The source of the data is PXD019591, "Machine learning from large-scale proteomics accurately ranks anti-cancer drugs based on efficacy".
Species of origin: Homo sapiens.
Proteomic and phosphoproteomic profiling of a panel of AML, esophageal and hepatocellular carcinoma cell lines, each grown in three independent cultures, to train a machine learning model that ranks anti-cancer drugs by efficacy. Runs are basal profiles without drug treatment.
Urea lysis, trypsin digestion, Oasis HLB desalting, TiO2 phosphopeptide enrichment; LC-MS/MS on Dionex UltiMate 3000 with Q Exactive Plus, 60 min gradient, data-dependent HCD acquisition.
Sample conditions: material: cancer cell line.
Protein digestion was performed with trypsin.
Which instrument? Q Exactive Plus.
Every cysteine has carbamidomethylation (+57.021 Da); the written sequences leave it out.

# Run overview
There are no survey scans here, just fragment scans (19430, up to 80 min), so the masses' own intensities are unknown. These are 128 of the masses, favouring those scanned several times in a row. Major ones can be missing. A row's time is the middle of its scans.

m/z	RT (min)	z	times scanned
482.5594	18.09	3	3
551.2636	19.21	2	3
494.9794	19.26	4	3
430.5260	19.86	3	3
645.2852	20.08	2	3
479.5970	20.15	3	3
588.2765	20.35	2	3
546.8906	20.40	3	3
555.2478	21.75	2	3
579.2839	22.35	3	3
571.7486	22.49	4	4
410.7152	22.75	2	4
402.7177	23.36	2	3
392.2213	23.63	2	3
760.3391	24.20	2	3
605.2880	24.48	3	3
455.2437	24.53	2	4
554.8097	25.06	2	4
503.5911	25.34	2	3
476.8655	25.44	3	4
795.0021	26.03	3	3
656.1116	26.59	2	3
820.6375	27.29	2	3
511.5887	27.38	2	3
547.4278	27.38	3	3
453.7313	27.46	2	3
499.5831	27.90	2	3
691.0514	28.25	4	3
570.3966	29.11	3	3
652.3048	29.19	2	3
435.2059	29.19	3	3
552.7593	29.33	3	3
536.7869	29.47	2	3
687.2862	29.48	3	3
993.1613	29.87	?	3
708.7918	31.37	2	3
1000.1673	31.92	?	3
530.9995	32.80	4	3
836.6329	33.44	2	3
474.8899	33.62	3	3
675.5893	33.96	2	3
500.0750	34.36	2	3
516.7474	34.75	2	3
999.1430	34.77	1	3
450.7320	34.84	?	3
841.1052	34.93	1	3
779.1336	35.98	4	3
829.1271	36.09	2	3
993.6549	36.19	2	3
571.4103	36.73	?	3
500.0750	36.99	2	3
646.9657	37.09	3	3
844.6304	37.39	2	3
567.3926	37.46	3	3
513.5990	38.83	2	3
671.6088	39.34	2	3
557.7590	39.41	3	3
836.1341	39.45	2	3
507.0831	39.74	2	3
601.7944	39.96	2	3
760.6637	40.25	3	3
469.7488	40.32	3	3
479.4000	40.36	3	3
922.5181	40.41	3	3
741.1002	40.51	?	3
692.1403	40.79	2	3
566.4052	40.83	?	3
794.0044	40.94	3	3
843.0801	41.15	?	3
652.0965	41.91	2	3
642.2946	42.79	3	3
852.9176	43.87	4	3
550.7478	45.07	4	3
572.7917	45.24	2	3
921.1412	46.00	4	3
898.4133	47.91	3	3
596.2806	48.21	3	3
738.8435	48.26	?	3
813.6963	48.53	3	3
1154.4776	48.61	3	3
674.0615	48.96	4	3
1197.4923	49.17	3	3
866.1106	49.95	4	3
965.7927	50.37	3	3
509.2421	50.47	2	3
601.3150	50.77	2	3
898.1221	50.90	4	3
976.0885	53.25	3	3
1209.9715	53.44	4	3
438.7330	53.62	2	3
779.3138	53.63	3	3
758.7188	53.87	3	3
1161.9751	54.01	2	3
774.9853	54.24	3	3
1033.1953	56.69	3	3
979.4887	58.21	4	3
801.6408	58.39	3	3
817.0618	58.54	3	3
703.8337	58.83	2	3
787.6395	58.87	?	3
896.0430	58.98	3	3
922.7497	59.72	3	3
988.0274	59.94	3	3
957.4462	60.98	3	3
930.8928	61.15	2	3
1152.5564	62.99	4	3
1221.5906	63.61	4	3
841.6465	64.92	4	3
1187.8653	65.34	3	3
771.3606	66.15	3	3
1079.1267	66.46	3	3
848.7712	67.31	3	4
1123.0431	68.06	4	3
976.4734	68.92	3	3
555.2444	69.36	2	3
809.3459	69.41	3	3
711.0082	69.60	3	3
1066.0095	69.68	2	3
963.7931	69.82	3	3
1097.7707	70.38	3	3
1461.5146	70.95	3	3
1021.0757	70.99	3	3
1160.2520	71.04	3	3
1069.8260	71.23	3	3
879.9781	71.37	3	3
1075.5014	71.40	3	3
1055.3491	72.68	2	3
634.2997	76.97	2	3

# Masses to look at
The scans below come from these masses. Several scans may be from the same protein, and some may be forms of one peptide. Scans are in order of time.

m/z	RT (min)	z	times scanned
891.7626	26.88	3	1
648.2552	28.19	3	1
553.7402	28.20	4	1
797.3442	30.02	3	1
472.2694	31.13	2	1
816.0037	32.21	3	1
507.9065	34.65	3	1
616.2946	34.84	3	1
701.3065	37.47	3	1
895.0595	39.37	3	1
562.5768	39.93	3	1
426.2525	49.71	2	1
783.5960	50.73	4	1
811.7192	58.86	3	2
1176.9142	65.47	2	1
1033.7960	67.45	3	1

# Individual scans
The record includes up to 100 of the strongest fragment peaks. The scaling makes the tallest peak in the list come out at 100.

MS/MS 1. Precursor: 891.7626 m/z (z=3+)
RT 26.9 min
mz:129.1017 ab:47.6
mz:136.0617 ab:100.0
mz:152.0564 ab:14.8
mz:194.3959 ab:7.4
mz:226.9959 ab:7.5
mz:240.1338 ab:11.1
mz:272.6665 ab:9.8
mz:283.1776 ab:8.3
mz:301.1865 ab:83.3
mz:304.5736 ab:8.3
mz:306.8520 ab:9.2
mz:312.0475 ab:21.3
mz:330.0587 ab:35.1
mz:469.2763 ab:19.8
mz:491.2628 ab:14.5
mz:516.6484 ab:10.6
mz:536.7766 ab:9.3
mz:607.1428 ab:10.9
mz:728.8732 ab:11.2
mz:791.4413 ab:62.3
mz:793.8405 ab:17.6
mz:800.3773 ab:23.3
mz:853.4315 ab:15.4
Annotated peaks:
| m/z | ion |
|---|---|
| 301.1865 | y3+ +PGK |
| 469.2763 | y5+ +PA |
| 791.4413 | y8+ +PPQ |
| 129.1017 | y1-H2O+ |
| 283.1776 | y3-H2O+ |
| 240.1338 | b2-H2O+ |
| 491.2628 | PAPPQ internal |
Top hit: KETTSGTSTEPVKNSS[+79.9663]PAPPQPAPGK (confidence 0.30); else KETTSGTSTEPVKNS[+79.9663]SPAPPQPAPGK (confidence 0.10)
Same sequence; the site is what is uncertain.

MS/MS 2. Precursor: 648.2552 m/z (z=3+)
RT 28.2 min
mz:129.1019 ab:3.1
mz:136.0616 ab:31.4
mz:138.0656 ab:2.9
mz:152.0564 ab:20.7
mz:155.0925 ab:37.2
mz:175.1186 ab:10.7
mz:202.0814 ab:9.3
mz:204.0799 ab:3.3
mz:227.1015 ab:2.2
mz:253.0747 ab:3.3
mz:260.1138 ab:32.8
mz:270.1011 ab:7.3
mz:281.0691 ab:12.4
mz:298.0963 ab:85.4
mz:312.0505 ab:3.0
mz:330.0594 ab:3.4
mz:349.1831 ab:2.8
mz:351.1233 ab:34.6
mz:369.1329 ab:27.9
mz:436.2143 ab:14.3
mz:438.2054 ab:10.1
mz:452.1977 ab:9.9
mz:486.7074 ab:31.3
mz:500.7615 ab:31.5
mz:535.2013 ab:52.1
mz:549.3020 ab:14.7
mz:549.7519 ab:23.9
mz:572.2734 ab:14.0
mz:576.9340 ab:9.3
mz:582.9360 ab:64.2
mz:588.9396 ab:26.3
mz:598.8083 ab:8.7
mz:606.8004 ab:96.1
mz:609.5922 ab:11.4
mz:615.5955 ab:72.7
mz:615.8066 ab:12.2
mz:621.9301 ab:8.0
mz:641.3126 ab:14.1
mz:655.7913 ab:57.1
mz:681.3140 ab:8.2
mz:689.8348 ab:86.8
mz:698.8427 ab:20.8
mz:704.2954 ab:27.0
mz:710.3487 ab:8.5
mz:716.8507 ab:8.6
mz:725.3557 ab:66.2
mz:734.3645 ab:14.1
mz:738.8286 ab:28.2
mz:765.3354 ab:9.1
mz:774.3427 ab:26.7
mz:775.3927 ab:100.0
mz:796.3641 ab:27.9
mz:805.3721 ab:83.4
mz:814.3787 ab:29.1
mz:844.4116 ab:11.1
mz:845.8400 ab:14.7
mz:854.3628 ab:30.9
Annotated peaks:
| m/z | ion |
|---|---|
| 175.1186 | y1+ +R |
| 349.1831 | y3+ +SS |
| 436.2143 | y4+ +S |
| 549.3020 | y5+ +L |
| 775.3927 | y7+ +PE |
| 549.7519 | y9++ +RS[+79.9663] |
| 655.7913 | y11++ +PD |
| 298.0963 | b2+ +HC |
| 369.1329 | b3+ +A |
| 844.4116 | y8-H3PO4+ |
| 500.7615 | y9-H3PO4++ |
| 606.8004 | y11-H3PO4++ |
| 738.8286 | y13-H3PO4++ |
| 774.3427 | y14-H3PO4++ |
| 854.3628 | y15-H3PO4++ |
| 351.1233 | b3-H2O+ |
| 452.1977 | b8-H3PO4++ |
| 270.1011 | a2+ |
| 615.5955 | precursor-H3PO4+++ |
| 227.1015 | PE internal |
Top hit: HCAPS[+79.9663]PDRS[+79.9663]PELSSSR (confidence 0.99)

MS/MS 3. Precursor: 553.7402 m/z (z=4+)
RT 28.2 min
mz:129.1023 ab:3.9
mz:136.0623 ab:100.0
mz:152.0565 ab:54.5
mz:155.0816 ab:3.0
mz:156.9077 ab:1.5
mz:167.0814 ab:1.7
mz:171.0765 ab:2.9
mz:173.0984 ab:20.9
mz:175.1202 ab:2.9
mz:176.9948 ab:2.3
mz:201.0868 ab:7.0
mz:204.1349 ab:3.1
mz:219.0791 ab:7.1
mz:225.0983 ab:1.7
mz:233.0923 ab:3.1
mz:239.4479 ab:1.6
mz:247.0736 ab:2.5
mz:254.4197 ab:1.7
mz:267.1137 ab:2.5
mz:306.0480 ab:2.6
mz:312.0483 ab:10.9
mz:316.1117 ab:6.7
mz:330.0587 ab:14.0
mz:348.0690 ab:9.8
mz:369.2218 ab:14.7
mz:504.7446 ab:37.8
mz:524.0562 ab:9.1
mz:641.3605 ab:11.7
Annotated peaks:
| m/z | ion |
|---|---|
| 204.1349 | y2+ +GK |
| 641.3605 | y6+ |
| 201.0868 | b2+ +AE |
| 316.1117 | b3+ +D |
| 129.1023 | y1-H2O+ |
Top hit: AEDMYSAQSHQAAT[+79.9663]PPKDGK (confidence 0.40); else AEDMY[+79.9663]SAQSHQAATPPKDGK (confidence 0.05); else AEDMYS[+79.9663]AQSHQAATPPKDGK (confidence 0.05); else AEDMYSAQS[+79.9663]HQAATPPKDGK (confidence 0.05)
Same sequence; the site is what is uncertain.

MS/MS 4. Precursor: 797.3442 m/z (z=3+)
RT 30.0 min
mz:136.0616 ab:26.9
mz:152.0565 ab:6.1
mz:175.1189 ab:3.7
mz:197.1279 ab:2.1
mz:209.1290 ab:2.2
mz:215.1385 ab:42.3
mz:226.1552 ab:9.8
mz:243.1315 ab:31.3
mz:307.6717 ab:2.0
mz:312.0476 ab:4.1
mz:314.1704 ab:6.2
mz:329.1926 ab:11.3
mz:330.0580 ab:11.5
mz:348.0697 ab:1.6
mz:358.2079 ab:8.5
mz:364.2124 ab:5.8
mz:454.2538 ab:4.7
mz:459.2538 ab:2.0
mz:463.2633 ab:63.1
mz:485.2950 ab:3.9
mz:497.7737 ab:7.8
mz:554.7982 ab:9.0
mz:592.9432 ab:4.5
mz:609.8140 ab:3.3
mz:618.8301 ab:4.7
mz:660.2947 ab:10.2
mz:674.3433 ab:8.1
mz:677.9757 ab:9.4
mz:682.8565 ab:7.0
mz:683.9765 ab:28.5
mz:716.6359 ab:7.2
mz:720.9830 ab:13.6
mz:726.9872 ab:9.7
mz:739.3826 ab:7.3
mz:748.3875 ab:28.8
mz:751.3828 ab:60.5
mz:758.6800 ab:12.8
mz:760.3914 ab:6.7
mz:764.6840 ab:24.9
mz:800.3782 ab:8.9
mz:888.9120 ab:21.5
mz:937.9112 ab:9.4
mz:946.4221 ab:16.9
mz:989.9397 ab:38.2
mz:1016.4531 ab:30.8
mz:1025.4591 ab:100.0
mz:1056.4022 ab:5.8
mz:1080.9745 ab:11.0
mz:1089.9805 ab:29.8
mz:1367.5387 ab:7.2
Annotated peaks:
| m/z | ion |
|---|---|
| 175.1189 | y1+ +R |
| 329.1926 | y3+ +PG |
| 485.2950 | y4+ +R |
| 307.6717 | y5++ +E |
| 364.2124 | y6++ +L |
| 463.2633 | y8++ +PT |
| 800.3782 | y13++ |
| 937.9112 | y15++ +CD |
| 716.6359 | y18+++ +ASD |
| 243.1315 | b2+ +LE |
| 314.1704 | b3+ +A |
| 1056.4022 | b9+ |
| 454.2538 | y8-H2O++ |
| 497.7737 | y9-H3PO4++ |
| 554.7982 | y10-H3PO4++ |
| 618.8301 | y11-H3PO4++ |
| 682.8565 | y12-H3PO4++ |
| 751.3828 | y13-H3PO4++ |
| 888.9120 | y15-H3PO4++ |
| 946.4221 | y16-H3PO4++ |
| 989.9397 | y17-H3PO4++ |
| 1025.4591 | y18-H3PO4++ |
| 1089.9805 | y19-H3PO4++ |
| 1367.5387 | b12-H3PO4+ |
| 215.1385 | a2+ |
| 764.6840 | precursor-H3PO4+++ |
Top hit: LEASDCDHQQNS[+79.9663]PTLERPGR (confidence 0.98)

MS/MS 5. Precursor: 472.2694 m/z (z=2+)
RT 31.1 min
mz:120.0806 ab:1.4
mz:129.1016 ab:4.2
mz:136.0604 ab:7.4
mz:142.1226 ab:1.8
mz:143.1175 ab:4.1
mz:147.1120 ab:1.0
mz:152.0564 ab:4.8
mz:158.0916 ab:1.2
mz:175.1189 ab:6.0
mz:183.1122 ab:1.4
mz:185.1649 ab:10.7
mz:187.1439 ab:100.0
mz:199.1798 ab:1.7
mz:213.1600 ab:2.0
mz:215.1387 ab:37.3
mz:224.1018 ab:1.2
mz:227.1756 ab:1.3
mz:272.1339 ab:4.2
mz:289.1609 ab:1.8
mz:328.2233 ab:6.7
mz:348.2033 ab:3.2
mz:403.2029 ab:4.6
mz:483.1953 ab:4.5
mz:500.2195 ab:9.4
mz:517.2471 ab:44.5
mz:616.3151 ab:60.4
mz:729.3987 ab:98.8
Annotated peaks:
| m/z | ion |
|---|---|
| 175.1189 | y1+ +R |
| 289.1609 | y2+ +N |
| 403.2029 | y3+ +N |
| 517.2471 | y4+ +N |
| 616.3151 | y5+ +V |
| 729.3987 | y6+ +L |
| 215.1387 | b2+ +TL |
| 328.2233 | b3+ +L |
| 158.0916 | y1-NH3+ |
| 272.1339 | y2-NH3+ |
| 500.2195 | y4-NH3+ |
| 187.1439 | a2+ |
| 185.1649 | LV-CO internal |
| 199.1798 | LL-CO internal |
| 213.1600 | LV internal |
| 227.1756 | LL internal |
Top hit: TLLVNNNR (confidence 0.99)

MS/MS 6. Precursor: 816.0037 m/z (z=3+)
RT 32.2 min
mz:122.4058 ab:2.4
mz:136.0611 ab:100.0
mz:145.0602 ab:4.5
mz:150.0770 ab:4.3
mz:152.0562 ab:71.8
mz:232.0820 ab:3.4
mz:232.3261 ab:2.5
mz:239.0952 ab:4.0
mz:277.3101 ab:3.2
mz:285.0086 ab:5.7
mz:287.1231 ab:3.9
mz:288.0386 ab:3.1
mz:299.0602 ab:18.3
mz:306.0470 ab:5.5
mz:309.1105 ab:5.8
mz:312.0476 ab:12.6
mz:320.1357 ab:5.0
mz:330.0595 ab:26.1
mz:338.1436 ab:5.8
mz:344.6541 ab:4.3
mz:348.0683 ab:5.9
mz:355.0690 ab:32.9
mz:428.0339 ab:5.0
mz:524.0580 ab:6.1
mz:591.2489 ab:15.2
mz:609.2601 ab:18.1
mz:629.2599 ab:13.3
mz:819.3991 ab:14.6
Annotated peaks:
| m/z | ion |
|---|---|
| 338.1436 | b3+ +HEA |
| 609.2601 | b6+ +PSS |
| 819.3991 | b8+ +PI |
| 629.2599 | y12-H3PO4++ |
| 320.1357 | b3-H2O+ |
| 591.2489 | b6-H2O+ |
| 344.6541 | b7-H2O++ |
Top hit: HEAPSSPISGQPCGDDQNAS[+79.9663]PSK (confidence 0.45); else HEAPSSPISGQPCGDDQNASPS[+79.9663]K (confidence 0.15)
Same sequence; the site is what is uncertain.

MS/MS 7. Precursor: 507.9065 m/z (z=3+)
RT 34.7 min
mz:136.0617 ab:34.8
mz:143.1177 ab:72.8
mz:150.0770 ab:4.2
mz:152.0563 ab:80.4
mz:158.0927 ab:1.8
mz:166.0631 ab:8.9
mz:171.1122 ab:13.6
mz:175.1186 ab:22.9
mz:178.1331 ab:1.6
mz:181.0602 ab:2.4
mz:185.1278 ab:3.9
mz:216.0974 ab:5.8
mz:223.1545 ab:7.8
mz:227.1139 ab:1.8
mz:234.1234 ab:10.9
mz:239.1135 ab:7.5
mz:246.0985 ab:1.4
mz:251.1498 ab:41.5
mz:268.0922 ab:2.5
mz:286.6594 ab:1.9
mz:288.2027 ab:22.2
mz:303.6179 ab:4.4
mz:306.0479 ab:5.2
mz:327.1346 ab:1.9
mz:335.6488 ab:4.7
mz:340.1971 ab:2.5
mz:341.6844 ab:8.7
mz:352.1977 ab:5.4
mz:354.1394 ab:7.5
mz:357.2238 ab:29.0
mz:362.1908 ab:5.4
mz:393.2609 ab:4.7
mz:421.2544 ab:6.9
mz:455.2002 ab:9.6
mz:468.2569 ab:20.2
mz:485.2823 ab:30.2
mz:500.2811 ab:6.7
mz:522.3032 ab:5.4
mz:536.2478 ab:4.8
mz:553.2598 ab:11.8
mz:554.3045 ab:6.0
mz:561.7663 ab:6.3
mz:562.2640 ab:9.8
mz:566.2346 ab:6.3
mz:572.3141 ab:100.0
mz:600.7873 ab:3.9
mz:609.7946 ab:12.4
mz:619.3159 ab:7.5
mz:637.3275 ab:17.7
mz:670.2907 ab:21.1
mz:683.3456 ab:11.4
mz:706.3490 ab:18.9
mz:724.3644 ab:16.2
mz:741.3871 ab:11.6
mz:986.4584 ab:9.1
Annotated peaks:
| m/z | ion |
|---|---|
| 175.1186 | y1+ +R |
| 288.2027 | y2+ +L |
| 455.2002 | y3+ +S[+79.9663] |
| 670.2907 | y5+ +SQ |
| 335.6488 | y5++ |
| 171.1122 | b2+ +GI |
| 421.2544 | b4+ +LH |
| 522.3032 | b5+ +T |
| 637.3275 | b6+ +D |
| 724.3644 | b7+ +S |
| 158.0927 | y1-NH3+ |
| 357.2238 | y3-H3PO4+ |
| 485.2823 | y4-H3PO4+ |
| 566.2346 | y4-NH3+ |
| 572.3141 | y5-H3PO4+ |
| 286.6594 | y5-H3PO4++ |
| 327.1346 | y5-NH3++ |
| 619.3159 | b6-H2O+ |
| 706.3490 | b7-H2O+ |
| 143.1177 | a2+ |
| 393.2609 | a4+ |
| 216.0974 | SQ internal |
| 223.1545 | LH-CO internal |
| 239.1135 | HT internal |
| 251.1498 | LH internal |
| 352.1977 | LHT internal |
| 354.1394 | HTD internal |
Top hit: GILHTDSQSQS[+79.9663]LR (confidence 0.99)

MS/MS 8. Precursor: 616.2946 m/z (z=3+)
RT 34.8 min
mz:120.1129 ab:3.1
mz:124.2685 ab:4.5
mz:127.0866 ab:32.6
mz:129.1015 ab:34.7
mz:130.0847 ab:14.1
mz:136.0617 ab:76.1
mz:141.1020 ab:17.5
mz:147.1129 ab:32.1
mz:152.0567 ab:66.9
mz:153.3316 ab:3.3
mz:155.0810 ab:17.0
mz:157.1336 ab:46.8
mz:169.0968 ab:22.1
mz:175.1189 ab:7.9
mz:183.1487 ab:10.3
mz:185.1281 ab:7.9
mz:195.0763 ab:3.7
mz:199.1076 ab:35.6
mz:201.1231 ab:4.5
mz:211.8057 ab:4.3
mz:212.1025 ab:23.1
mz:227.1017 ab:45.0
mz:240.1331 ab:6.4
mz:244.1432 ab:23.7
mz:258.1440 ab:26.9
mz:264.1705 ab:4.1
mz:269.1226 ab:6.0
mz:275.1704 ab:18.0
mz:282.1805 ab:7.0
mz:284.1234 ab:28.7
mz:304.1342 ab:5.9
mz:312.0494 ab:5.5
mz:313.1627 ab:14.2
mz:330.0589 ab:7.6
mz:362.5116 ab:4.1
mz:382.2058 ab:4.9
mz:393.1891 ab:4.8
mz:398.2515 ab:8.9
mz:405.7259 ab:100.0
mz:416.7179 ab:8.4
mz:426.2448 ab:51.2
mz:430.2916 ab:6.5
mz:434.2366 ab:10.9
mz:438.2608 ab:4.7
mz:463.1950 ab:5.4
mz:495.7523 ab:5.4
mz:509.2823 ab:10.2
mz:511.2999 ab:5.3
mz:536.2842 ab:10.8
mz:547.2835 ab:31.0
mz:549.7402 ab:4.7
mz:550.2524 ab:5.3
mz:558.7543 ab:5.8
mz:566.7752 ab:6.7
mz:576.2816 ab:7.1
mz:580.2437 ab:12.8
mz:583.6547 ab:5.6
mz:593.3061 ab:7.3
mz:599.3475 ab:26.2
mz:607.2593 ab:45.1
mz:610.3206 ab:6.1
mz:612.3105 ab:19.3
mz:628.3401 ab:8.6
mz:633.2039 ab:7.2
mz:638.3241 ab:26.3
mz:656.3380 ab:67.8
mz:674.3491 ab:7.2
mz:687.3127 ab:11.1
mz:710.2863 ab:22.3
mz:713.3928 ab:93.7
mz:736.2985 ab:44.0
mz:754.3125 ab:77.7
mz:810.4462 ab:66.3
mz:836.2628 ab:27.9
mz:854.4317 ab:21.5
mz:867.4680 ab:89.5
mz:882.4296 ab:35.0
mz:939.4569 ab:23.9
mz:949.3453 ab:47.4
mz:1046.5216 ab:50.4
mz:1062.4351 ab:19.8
Annotated peaks:
| m/z | ion |
|---|---|
| 147.1129 | y1+ +K |
| 275.1704 | y2+ +Q |
| 599.3475 | y5+ +PNI |
| 713.3928 | y7+ +GG |
| 810.4462 | y8+ +P |
| 405.7259 | y8++ |
| 867.4680 | y9+ +G |
| 434.2366 | y9++ |
| 547.2835 | y11++ +PE |
| 244.1432 | b2+ +RS |
| 754.3125 | b6+ |
| 129.1015 | y1-H2O+ |
| 130.0847 | y1-NH3+ |
| 258.1440 | y2-NH3+ |
| 313.1627 | b3-H3PO4+ |
| 426.2448 | b4-H3PO4+ |
| 607.2593 | b5-H2O+ |
| 304.1342 | b5-H2O++ |
| 656.3380 | b6-H3PO4+ |
| 736.2985 | b6-H2O+ |
| 882.4296 | b8-H3PO4+ |
| 939.4569 | b9-H3PO4+ |
| 127.0866 | GP-CO internal |
| 155.0810 | GP internal |
| 199.1076 | EP-CO internal |
| 212.1025 | PN internal |
| 227.1017 | EP internal |
| 269.1226 | GPN internal |
| 284.1234 | PEG internal |
| 382.2058 | GPNI internal |
| 536.2842 | PGGPNI internal |
Top hit: RSS[+79.9663]ITEPEGPGGPNIQK (confidence 0.80); else RS[+79.9663]SITEPEGPGGPNIQK (confidence 0.20)
Same sequence; the site is what is uncertain.

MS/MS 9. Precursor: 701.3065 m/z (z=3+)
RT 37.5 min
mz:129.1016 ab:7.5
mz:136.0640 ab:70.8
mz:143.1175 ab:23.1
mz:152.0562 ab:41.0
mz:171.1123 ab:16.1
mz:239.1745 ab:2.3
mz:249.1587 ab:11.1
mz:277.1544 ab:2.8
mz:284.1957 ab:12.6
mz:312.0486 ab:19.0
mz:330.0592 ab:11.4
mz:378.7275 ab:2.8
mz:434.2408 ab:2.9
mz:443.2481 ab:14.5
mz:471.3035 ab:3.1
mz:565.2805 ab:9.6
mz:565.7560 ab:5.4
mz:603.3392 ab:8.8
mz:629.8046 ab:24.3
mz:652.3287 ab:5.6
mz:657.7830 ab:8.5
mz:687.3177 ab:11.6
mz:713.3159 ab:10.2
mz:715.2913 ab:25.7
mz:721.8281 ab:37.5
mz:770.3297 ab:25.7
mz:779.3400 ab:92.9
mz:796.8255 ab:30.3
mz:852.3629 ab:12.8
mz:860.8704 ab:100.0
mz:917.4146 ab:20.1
Annotated peaks:
| m/z | ion |
|---|---|
| 471.3035 | y4+ |
| 378.7275 | y6++ +ER |
| 443.2481 | y7++ +E |
| 565.2805 | y9++ +ED |
| 629.8046 | y10++ +E |
| 687.3177 | y11++ +D |
| 171.1123 | b2+ +GL |
| 284.1957 | b3+ +L |
| 129.1016 | y1-H2O+ |
| 434.2408 | y7-H2O++ |
| 721.8281 | y12-H3PO4++ |
| 779.3400 | y13-H3PO4++ |
| 860.8704 | y14-H3PO4++ |
| 917.4146 | y15-H3PO4++ |
| 143.1175 | a2+ |
| 249.1587 | LY-CO internal |
| 277.1544 | LY internal |
Top hit: GLLYDS[+79.9663]DEEDEERPARK (confidence 0.99)

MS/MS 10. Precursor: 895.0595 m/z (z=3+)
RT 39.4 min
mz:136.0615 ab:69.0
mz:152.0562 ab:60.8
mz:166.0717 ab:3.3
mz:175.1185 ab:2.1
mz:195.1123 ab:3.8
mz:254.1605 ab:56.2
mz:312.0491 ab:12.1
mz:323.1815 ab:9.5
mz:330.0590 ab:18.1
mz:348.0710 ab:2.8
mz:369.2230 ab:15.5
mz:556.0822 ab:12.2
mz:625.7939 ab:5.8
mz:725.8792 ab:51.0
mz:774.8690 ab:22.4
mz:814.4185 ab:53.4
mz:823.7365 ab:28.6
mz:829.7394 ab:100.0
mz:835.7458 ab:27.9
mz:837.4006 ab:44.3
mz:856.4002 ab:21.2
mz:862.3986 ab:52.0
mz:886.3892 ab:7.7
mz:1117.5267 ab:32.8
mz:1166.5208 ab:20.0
Annotated peaks:
| m/z | ion |
|---|---|
| 175.1185 | y1+ +R |
| 369.2230 | y3+ +PP |
| 814.4185 | y7+ |
| 774.8690 | y14++ |
| 254.1605 | b2+ +RP |
| 725.8792 | y14-H3PO4++ |
| 1166.5208 | y23-H3PO4++ |
| 323.1815 | b3-H3PO4+ |
| 625.7939 | b13-H3PO4++ |
| 886.3892 | b18-H3PO4++ |
| 862.3986 | precursor-H3PO4+++ |
| 195.1123 | PP internal |
Top hit: RPS[+79.9663]GTGTGPEDGRPSLGS[+79.9663]PYGQPPR (confidence 0.50); else RPSGT[+79.9663]GTGPEDGRPSLGS[+79.9663]PYGQPPR (confidence 0.15); else RPSGTGT[+79.9663]GPEDGRPSLGS[+79.9663]PYGQPPR (confidence 0.15)
Same sequence; the site is what is uncertain.

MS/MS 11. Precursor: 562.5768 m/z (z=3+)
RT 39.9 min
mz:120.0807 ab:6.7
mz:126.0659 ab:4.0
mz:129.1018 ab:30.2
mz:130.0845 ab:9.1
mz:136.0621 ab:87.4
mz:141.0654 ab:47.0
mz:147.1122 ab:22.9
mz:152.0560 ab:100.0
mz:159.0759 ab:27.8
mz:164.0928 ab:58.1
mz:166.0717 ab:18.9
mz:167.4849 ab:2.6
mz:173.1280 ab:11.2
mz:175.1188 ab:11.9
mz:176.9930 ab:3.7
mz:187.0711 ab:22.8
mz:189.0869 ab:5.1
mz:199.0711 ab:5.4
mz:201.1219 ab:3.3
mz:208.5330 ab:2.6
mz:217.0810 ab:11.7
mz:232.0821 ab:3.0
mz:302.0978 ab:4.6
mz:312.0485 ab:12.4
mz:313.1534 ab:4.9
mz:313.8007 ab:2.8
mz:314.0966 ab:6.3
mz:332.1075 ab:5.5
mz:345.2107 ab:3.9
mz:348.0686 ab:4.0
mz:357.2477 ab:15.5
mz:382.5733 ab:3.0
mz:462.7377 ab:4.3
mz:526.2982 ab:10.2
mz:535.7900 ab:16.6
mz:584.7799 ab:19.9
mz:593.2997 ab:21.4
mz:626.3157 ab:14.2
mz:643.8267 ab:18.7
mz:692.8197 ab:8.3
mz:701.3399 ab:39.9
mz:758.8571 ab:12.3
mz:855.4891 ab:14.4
Annotated peaks:
| m/z | ion |
|---|---|
| 147.1122 | y1+ +K |
| 357.2477 | y3+ +PL |
| 584.7799 | y9++ |
| 692.8197 | y11++ +TD |
| 187.0711 | b2+ +AD |
| 302.0978 | b3+ +D |
| 129.1018 | y1-H2O+ |
| 130.0845 | y1-NH3+ |
| 855.4891 | y7-H3PO4+ |
| 535.7900 | y9-H3PO4++ |
| 593.2997 | y10-H3PO4++ |
| 643.8267 | y11-H3PO4++ |
| 701.3399 | y12-H3PO4++ |
| 758.8571 | y13-H3PO4++ |
| 159.0759 | a2+ |
| 314.0966 | DDT-H2O internal |
| 332.1075 | DDT internal |
Top hit: ADDTDSQSWRS[+79.9663]PLK (confidence 0.85); else ADDTDSQS[+79.9663]WRSPLK (confidence 0.10)
Same sequence; the site is what is uncertain.

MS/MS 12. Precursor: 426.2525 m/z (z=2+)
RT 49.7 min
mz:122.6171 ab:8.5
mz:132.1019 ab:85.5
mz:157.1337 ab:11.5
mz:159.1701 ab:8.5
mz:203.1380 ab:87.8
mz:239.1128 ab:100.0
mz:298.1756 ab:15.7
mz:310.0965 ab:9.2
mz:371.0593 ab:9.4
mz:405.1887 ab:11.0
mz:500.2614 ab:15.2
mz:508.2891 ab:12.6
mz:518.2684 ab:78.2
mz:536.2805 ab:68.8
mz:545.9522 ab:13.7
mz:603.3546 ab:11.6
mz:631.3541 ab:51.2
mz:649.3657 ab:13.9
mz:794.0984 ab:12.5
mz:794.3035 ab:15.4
Annotated peaks: no ion series assigned
Top hit: unidentified

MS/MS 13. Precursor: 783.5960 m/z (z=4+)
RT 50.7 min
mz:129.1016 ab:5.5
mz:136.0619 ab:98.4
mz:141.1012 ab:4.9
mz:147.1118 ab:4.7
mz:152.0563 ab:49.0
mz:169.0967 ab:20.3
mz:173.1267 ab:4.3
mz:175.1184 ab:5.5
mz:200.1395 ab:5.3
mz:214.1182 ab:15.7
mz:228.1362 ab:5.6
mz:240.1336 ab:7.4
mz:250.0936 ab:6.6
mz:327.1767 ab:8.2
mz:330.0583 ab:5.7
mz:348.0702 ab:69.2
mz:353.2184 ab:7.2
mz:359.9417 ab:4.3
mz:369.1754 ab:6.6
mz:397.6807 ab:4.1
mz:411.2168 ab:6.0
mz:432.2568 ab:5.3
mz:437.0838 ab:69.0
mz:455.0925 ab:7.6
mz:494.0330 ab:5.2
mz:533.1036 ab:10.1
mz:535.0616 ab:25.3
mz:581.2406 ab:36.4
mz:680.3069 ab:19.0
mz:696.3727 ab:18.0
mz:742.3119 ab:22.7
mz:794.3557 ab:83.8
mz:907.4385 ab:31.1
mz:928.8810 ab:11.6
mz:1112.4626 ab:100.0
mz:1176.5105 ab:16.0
Annotated peaks:
| m/z | ion |
|---|---|
| 175.1184 | y1+ +R |
| 432.2568 | y3+ +KE |
| 1176.5105 | y10+ |
| 928.8810 | y15++ |
| 742.3119 | y19+++ |
| 581.2406 | b5+ |
| 680.3069 | b6+ +V |
| 794.3557 | b7+ +N |
| 397.6807 | b7++ |
| 907.4385 | b8+ +I |
| 327.1767 | b3-H3PO4+ |
| 696.3727 | b7-H3PO4+ |
| 240.1336 | PAA internal |
| 353.2184 | IPAA internal |
| 369.1754 | PAAE internal |
Top hit: RS[+79.9663]TGVVNIPAAECLDEYEDDEAGQKER (confidence 0.60); else RST[+79.9663]GVVNIPAAECLDEYEDDEAGQKER (confidence 0.30)
Same sequence; the site is what is uncertain.

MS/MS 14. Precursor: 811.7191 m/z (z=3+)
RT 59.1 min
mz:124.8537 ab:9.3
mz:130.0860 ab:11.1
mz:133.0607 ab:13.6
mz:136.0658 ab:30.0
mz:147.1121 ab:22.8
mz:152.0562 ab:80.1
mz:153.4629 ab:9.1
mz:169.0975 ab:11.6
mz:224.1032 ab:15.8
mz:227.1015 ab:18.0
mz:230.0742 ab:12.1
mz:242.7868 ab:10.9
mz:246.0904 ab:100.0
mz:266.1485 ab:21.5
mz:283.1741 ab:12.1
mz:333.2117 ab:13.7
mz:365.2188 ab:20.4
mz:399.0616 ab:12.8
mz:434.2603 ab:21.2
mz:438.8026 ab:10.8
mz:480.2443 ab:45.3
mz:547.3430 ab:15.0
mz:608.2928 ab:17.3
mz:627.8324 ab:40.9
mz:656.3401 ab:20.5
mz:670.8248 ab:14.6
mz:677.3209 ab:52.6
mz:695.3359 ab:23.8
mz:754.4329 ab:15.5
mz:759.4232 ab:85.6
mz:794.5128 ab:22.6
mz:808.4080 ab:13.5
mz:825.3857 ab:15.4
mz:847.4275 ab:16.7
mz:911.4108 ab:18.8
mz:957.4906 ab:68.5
Annotated peaks: no ion series assigned
Top hit: no confident match

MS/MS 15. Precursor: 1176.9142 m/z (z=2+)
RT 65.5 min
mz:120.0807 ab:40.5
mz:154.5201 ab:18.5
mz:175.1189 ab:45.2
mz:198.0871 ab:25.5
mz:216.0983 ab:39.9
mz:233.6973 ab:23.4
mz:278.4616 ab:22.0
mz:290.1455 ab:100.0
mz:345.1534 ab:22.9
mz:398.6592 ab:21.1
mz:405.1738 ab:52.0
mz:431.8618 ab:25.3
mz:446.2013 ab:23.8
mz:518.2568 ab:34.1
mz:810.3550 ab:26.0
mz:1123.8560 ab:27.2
Annotated peaks:
| m/z | ion |
|---|---|
| 175.1189 | y1+ +R |
| 290.1455 | y2+ +D |
| 405.1738 | y3+ +D |
| 518.2568 | y4+ +I |
| 810.3550 | y6+ +YE |
| 216.0983 | b2+ +NT |
| 198.0871 | b2-H2O+ |
| 345.1534 | b3-H2O+ |
| 446.2013 | b4-H2O+ |
| 120.0807 | Imm-F |
Top hit: NTFTAWS[+79.9663]DEES[+79.9663]DYEIDDR (confidence 0.60); else NTFT[+79.9663]AWSDEES[+79.9663]DYEIDDR (confidence 0.20)
Same sequence; the site is what is uncertain.

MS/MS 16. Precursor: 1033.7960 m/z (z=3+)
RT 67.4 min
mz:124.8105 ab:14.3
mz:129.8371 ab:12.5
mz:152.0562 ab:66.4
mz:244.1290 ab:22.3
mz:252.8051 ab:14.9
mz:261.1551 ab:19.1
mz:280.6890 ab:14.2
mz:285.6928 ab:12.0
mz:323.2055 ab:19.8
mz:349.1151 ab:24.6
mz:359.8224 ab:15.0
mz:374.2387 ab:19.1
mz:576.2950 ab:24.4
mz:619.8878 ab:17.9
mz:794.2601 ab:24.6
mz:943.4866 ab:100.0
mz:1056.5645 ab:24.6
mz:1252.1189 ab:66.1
Annotated peaks:
| m/z | ion |
|---|---|
| 261.1551 | y2+ +NK |
| 374.2387 | y3+ +L |
| 576.2950 | y5+ +SD |
| 1252.1189 | y24++ |
| 244.1290 | y2-NH3+ |
| 943.4866 | y9-H3PO4+ |
| 1056.5645 | y10-H3PO4+ |
| 323.2055 | PPK internal |
Top hit: TGSSS[+79.9663]PPGGPPKPGSQLDSMLGS[+79.9663]LQSDLNK (confidence 0.30); else TGSS[+79.9663]SPPGGPPKPGSQLDSMLGS[+79.9663]LQSDLNK (confidence 0.10); else TGS[+79.9663]SSPPGGPPKPGSQLDSMLGS[+79.9663]LQSDLNK (confidence 0.10)
Same sequence; the site is what is uncertain.

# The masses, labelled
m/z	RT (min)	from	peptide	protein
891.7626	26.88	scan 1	KETTSGTSTEPVKNSS[+79.9663]PAPPQPAPGK (only a guess)	CDK12, if the peptide is right
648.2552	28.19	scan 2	HCAPS[+79.9663]PDRS[+79.9663]PELSSSR	RBM15
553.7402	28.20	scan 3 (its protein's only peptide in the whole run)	AEDMYSAQSHQAAT[+79.9663]PPKDGK (only a guess)	GPRC5C, if the peptide is right (rests on one peptide)
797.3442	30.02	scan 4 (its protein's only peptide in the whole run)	LEASDCDHQQNS[+79.9663]PTLERPGR	NMNAT1 (rests on one peptide)
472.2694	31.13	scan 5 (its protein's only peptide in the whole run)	TLLVNNNR	SNRPA1 (rests on one peptide)
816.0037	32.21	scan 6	HEAPSSPISGQPCGDDQNAS[+79.9663]PSK (only a guess)	NCOR1, if the peptide is right
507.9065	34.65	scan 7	GILHTDSQSQS[+79.9663]LR	PTPN14
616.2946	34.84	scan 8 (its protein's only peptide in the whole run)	RSS[+79.9663]ITEPEGPGGPNIQK (site uncertain)	PPP1R13B (rests on one peptide)
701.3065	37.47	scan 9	GLLYDS[+79.9663]DEEDEERPARK	MCM2
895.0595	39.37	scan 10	RPS[+79.9663]GTGTGPEDGRPSLGS[+79.9663]PYGQPPR (site uncertain)	PDLIM4
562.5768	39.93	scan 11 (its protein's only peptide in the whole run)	ADDTDSQSWRS[+79.9663]PLK (site uncertain)	FLNB (rests on one peptide)
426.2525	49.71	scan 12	no label	-
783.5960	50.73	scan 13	RS[+79.9663]TGVVNIPAAECLDEYEDDEAGQKER (site uncertain)	PAWR
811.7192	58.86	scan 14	no label	-
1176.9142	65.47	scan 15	NTFTAWS[+79.9663]DEES[+79.9663]DYEIDDR (uncertain)	LARP1, if the peptide is right
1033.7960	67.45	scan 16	TGSSS[+79.9663]PPGGPPKPGSQLDSMLGS[+79.9663]LQSDLNK (only a guess)	PXN, if the peptide is right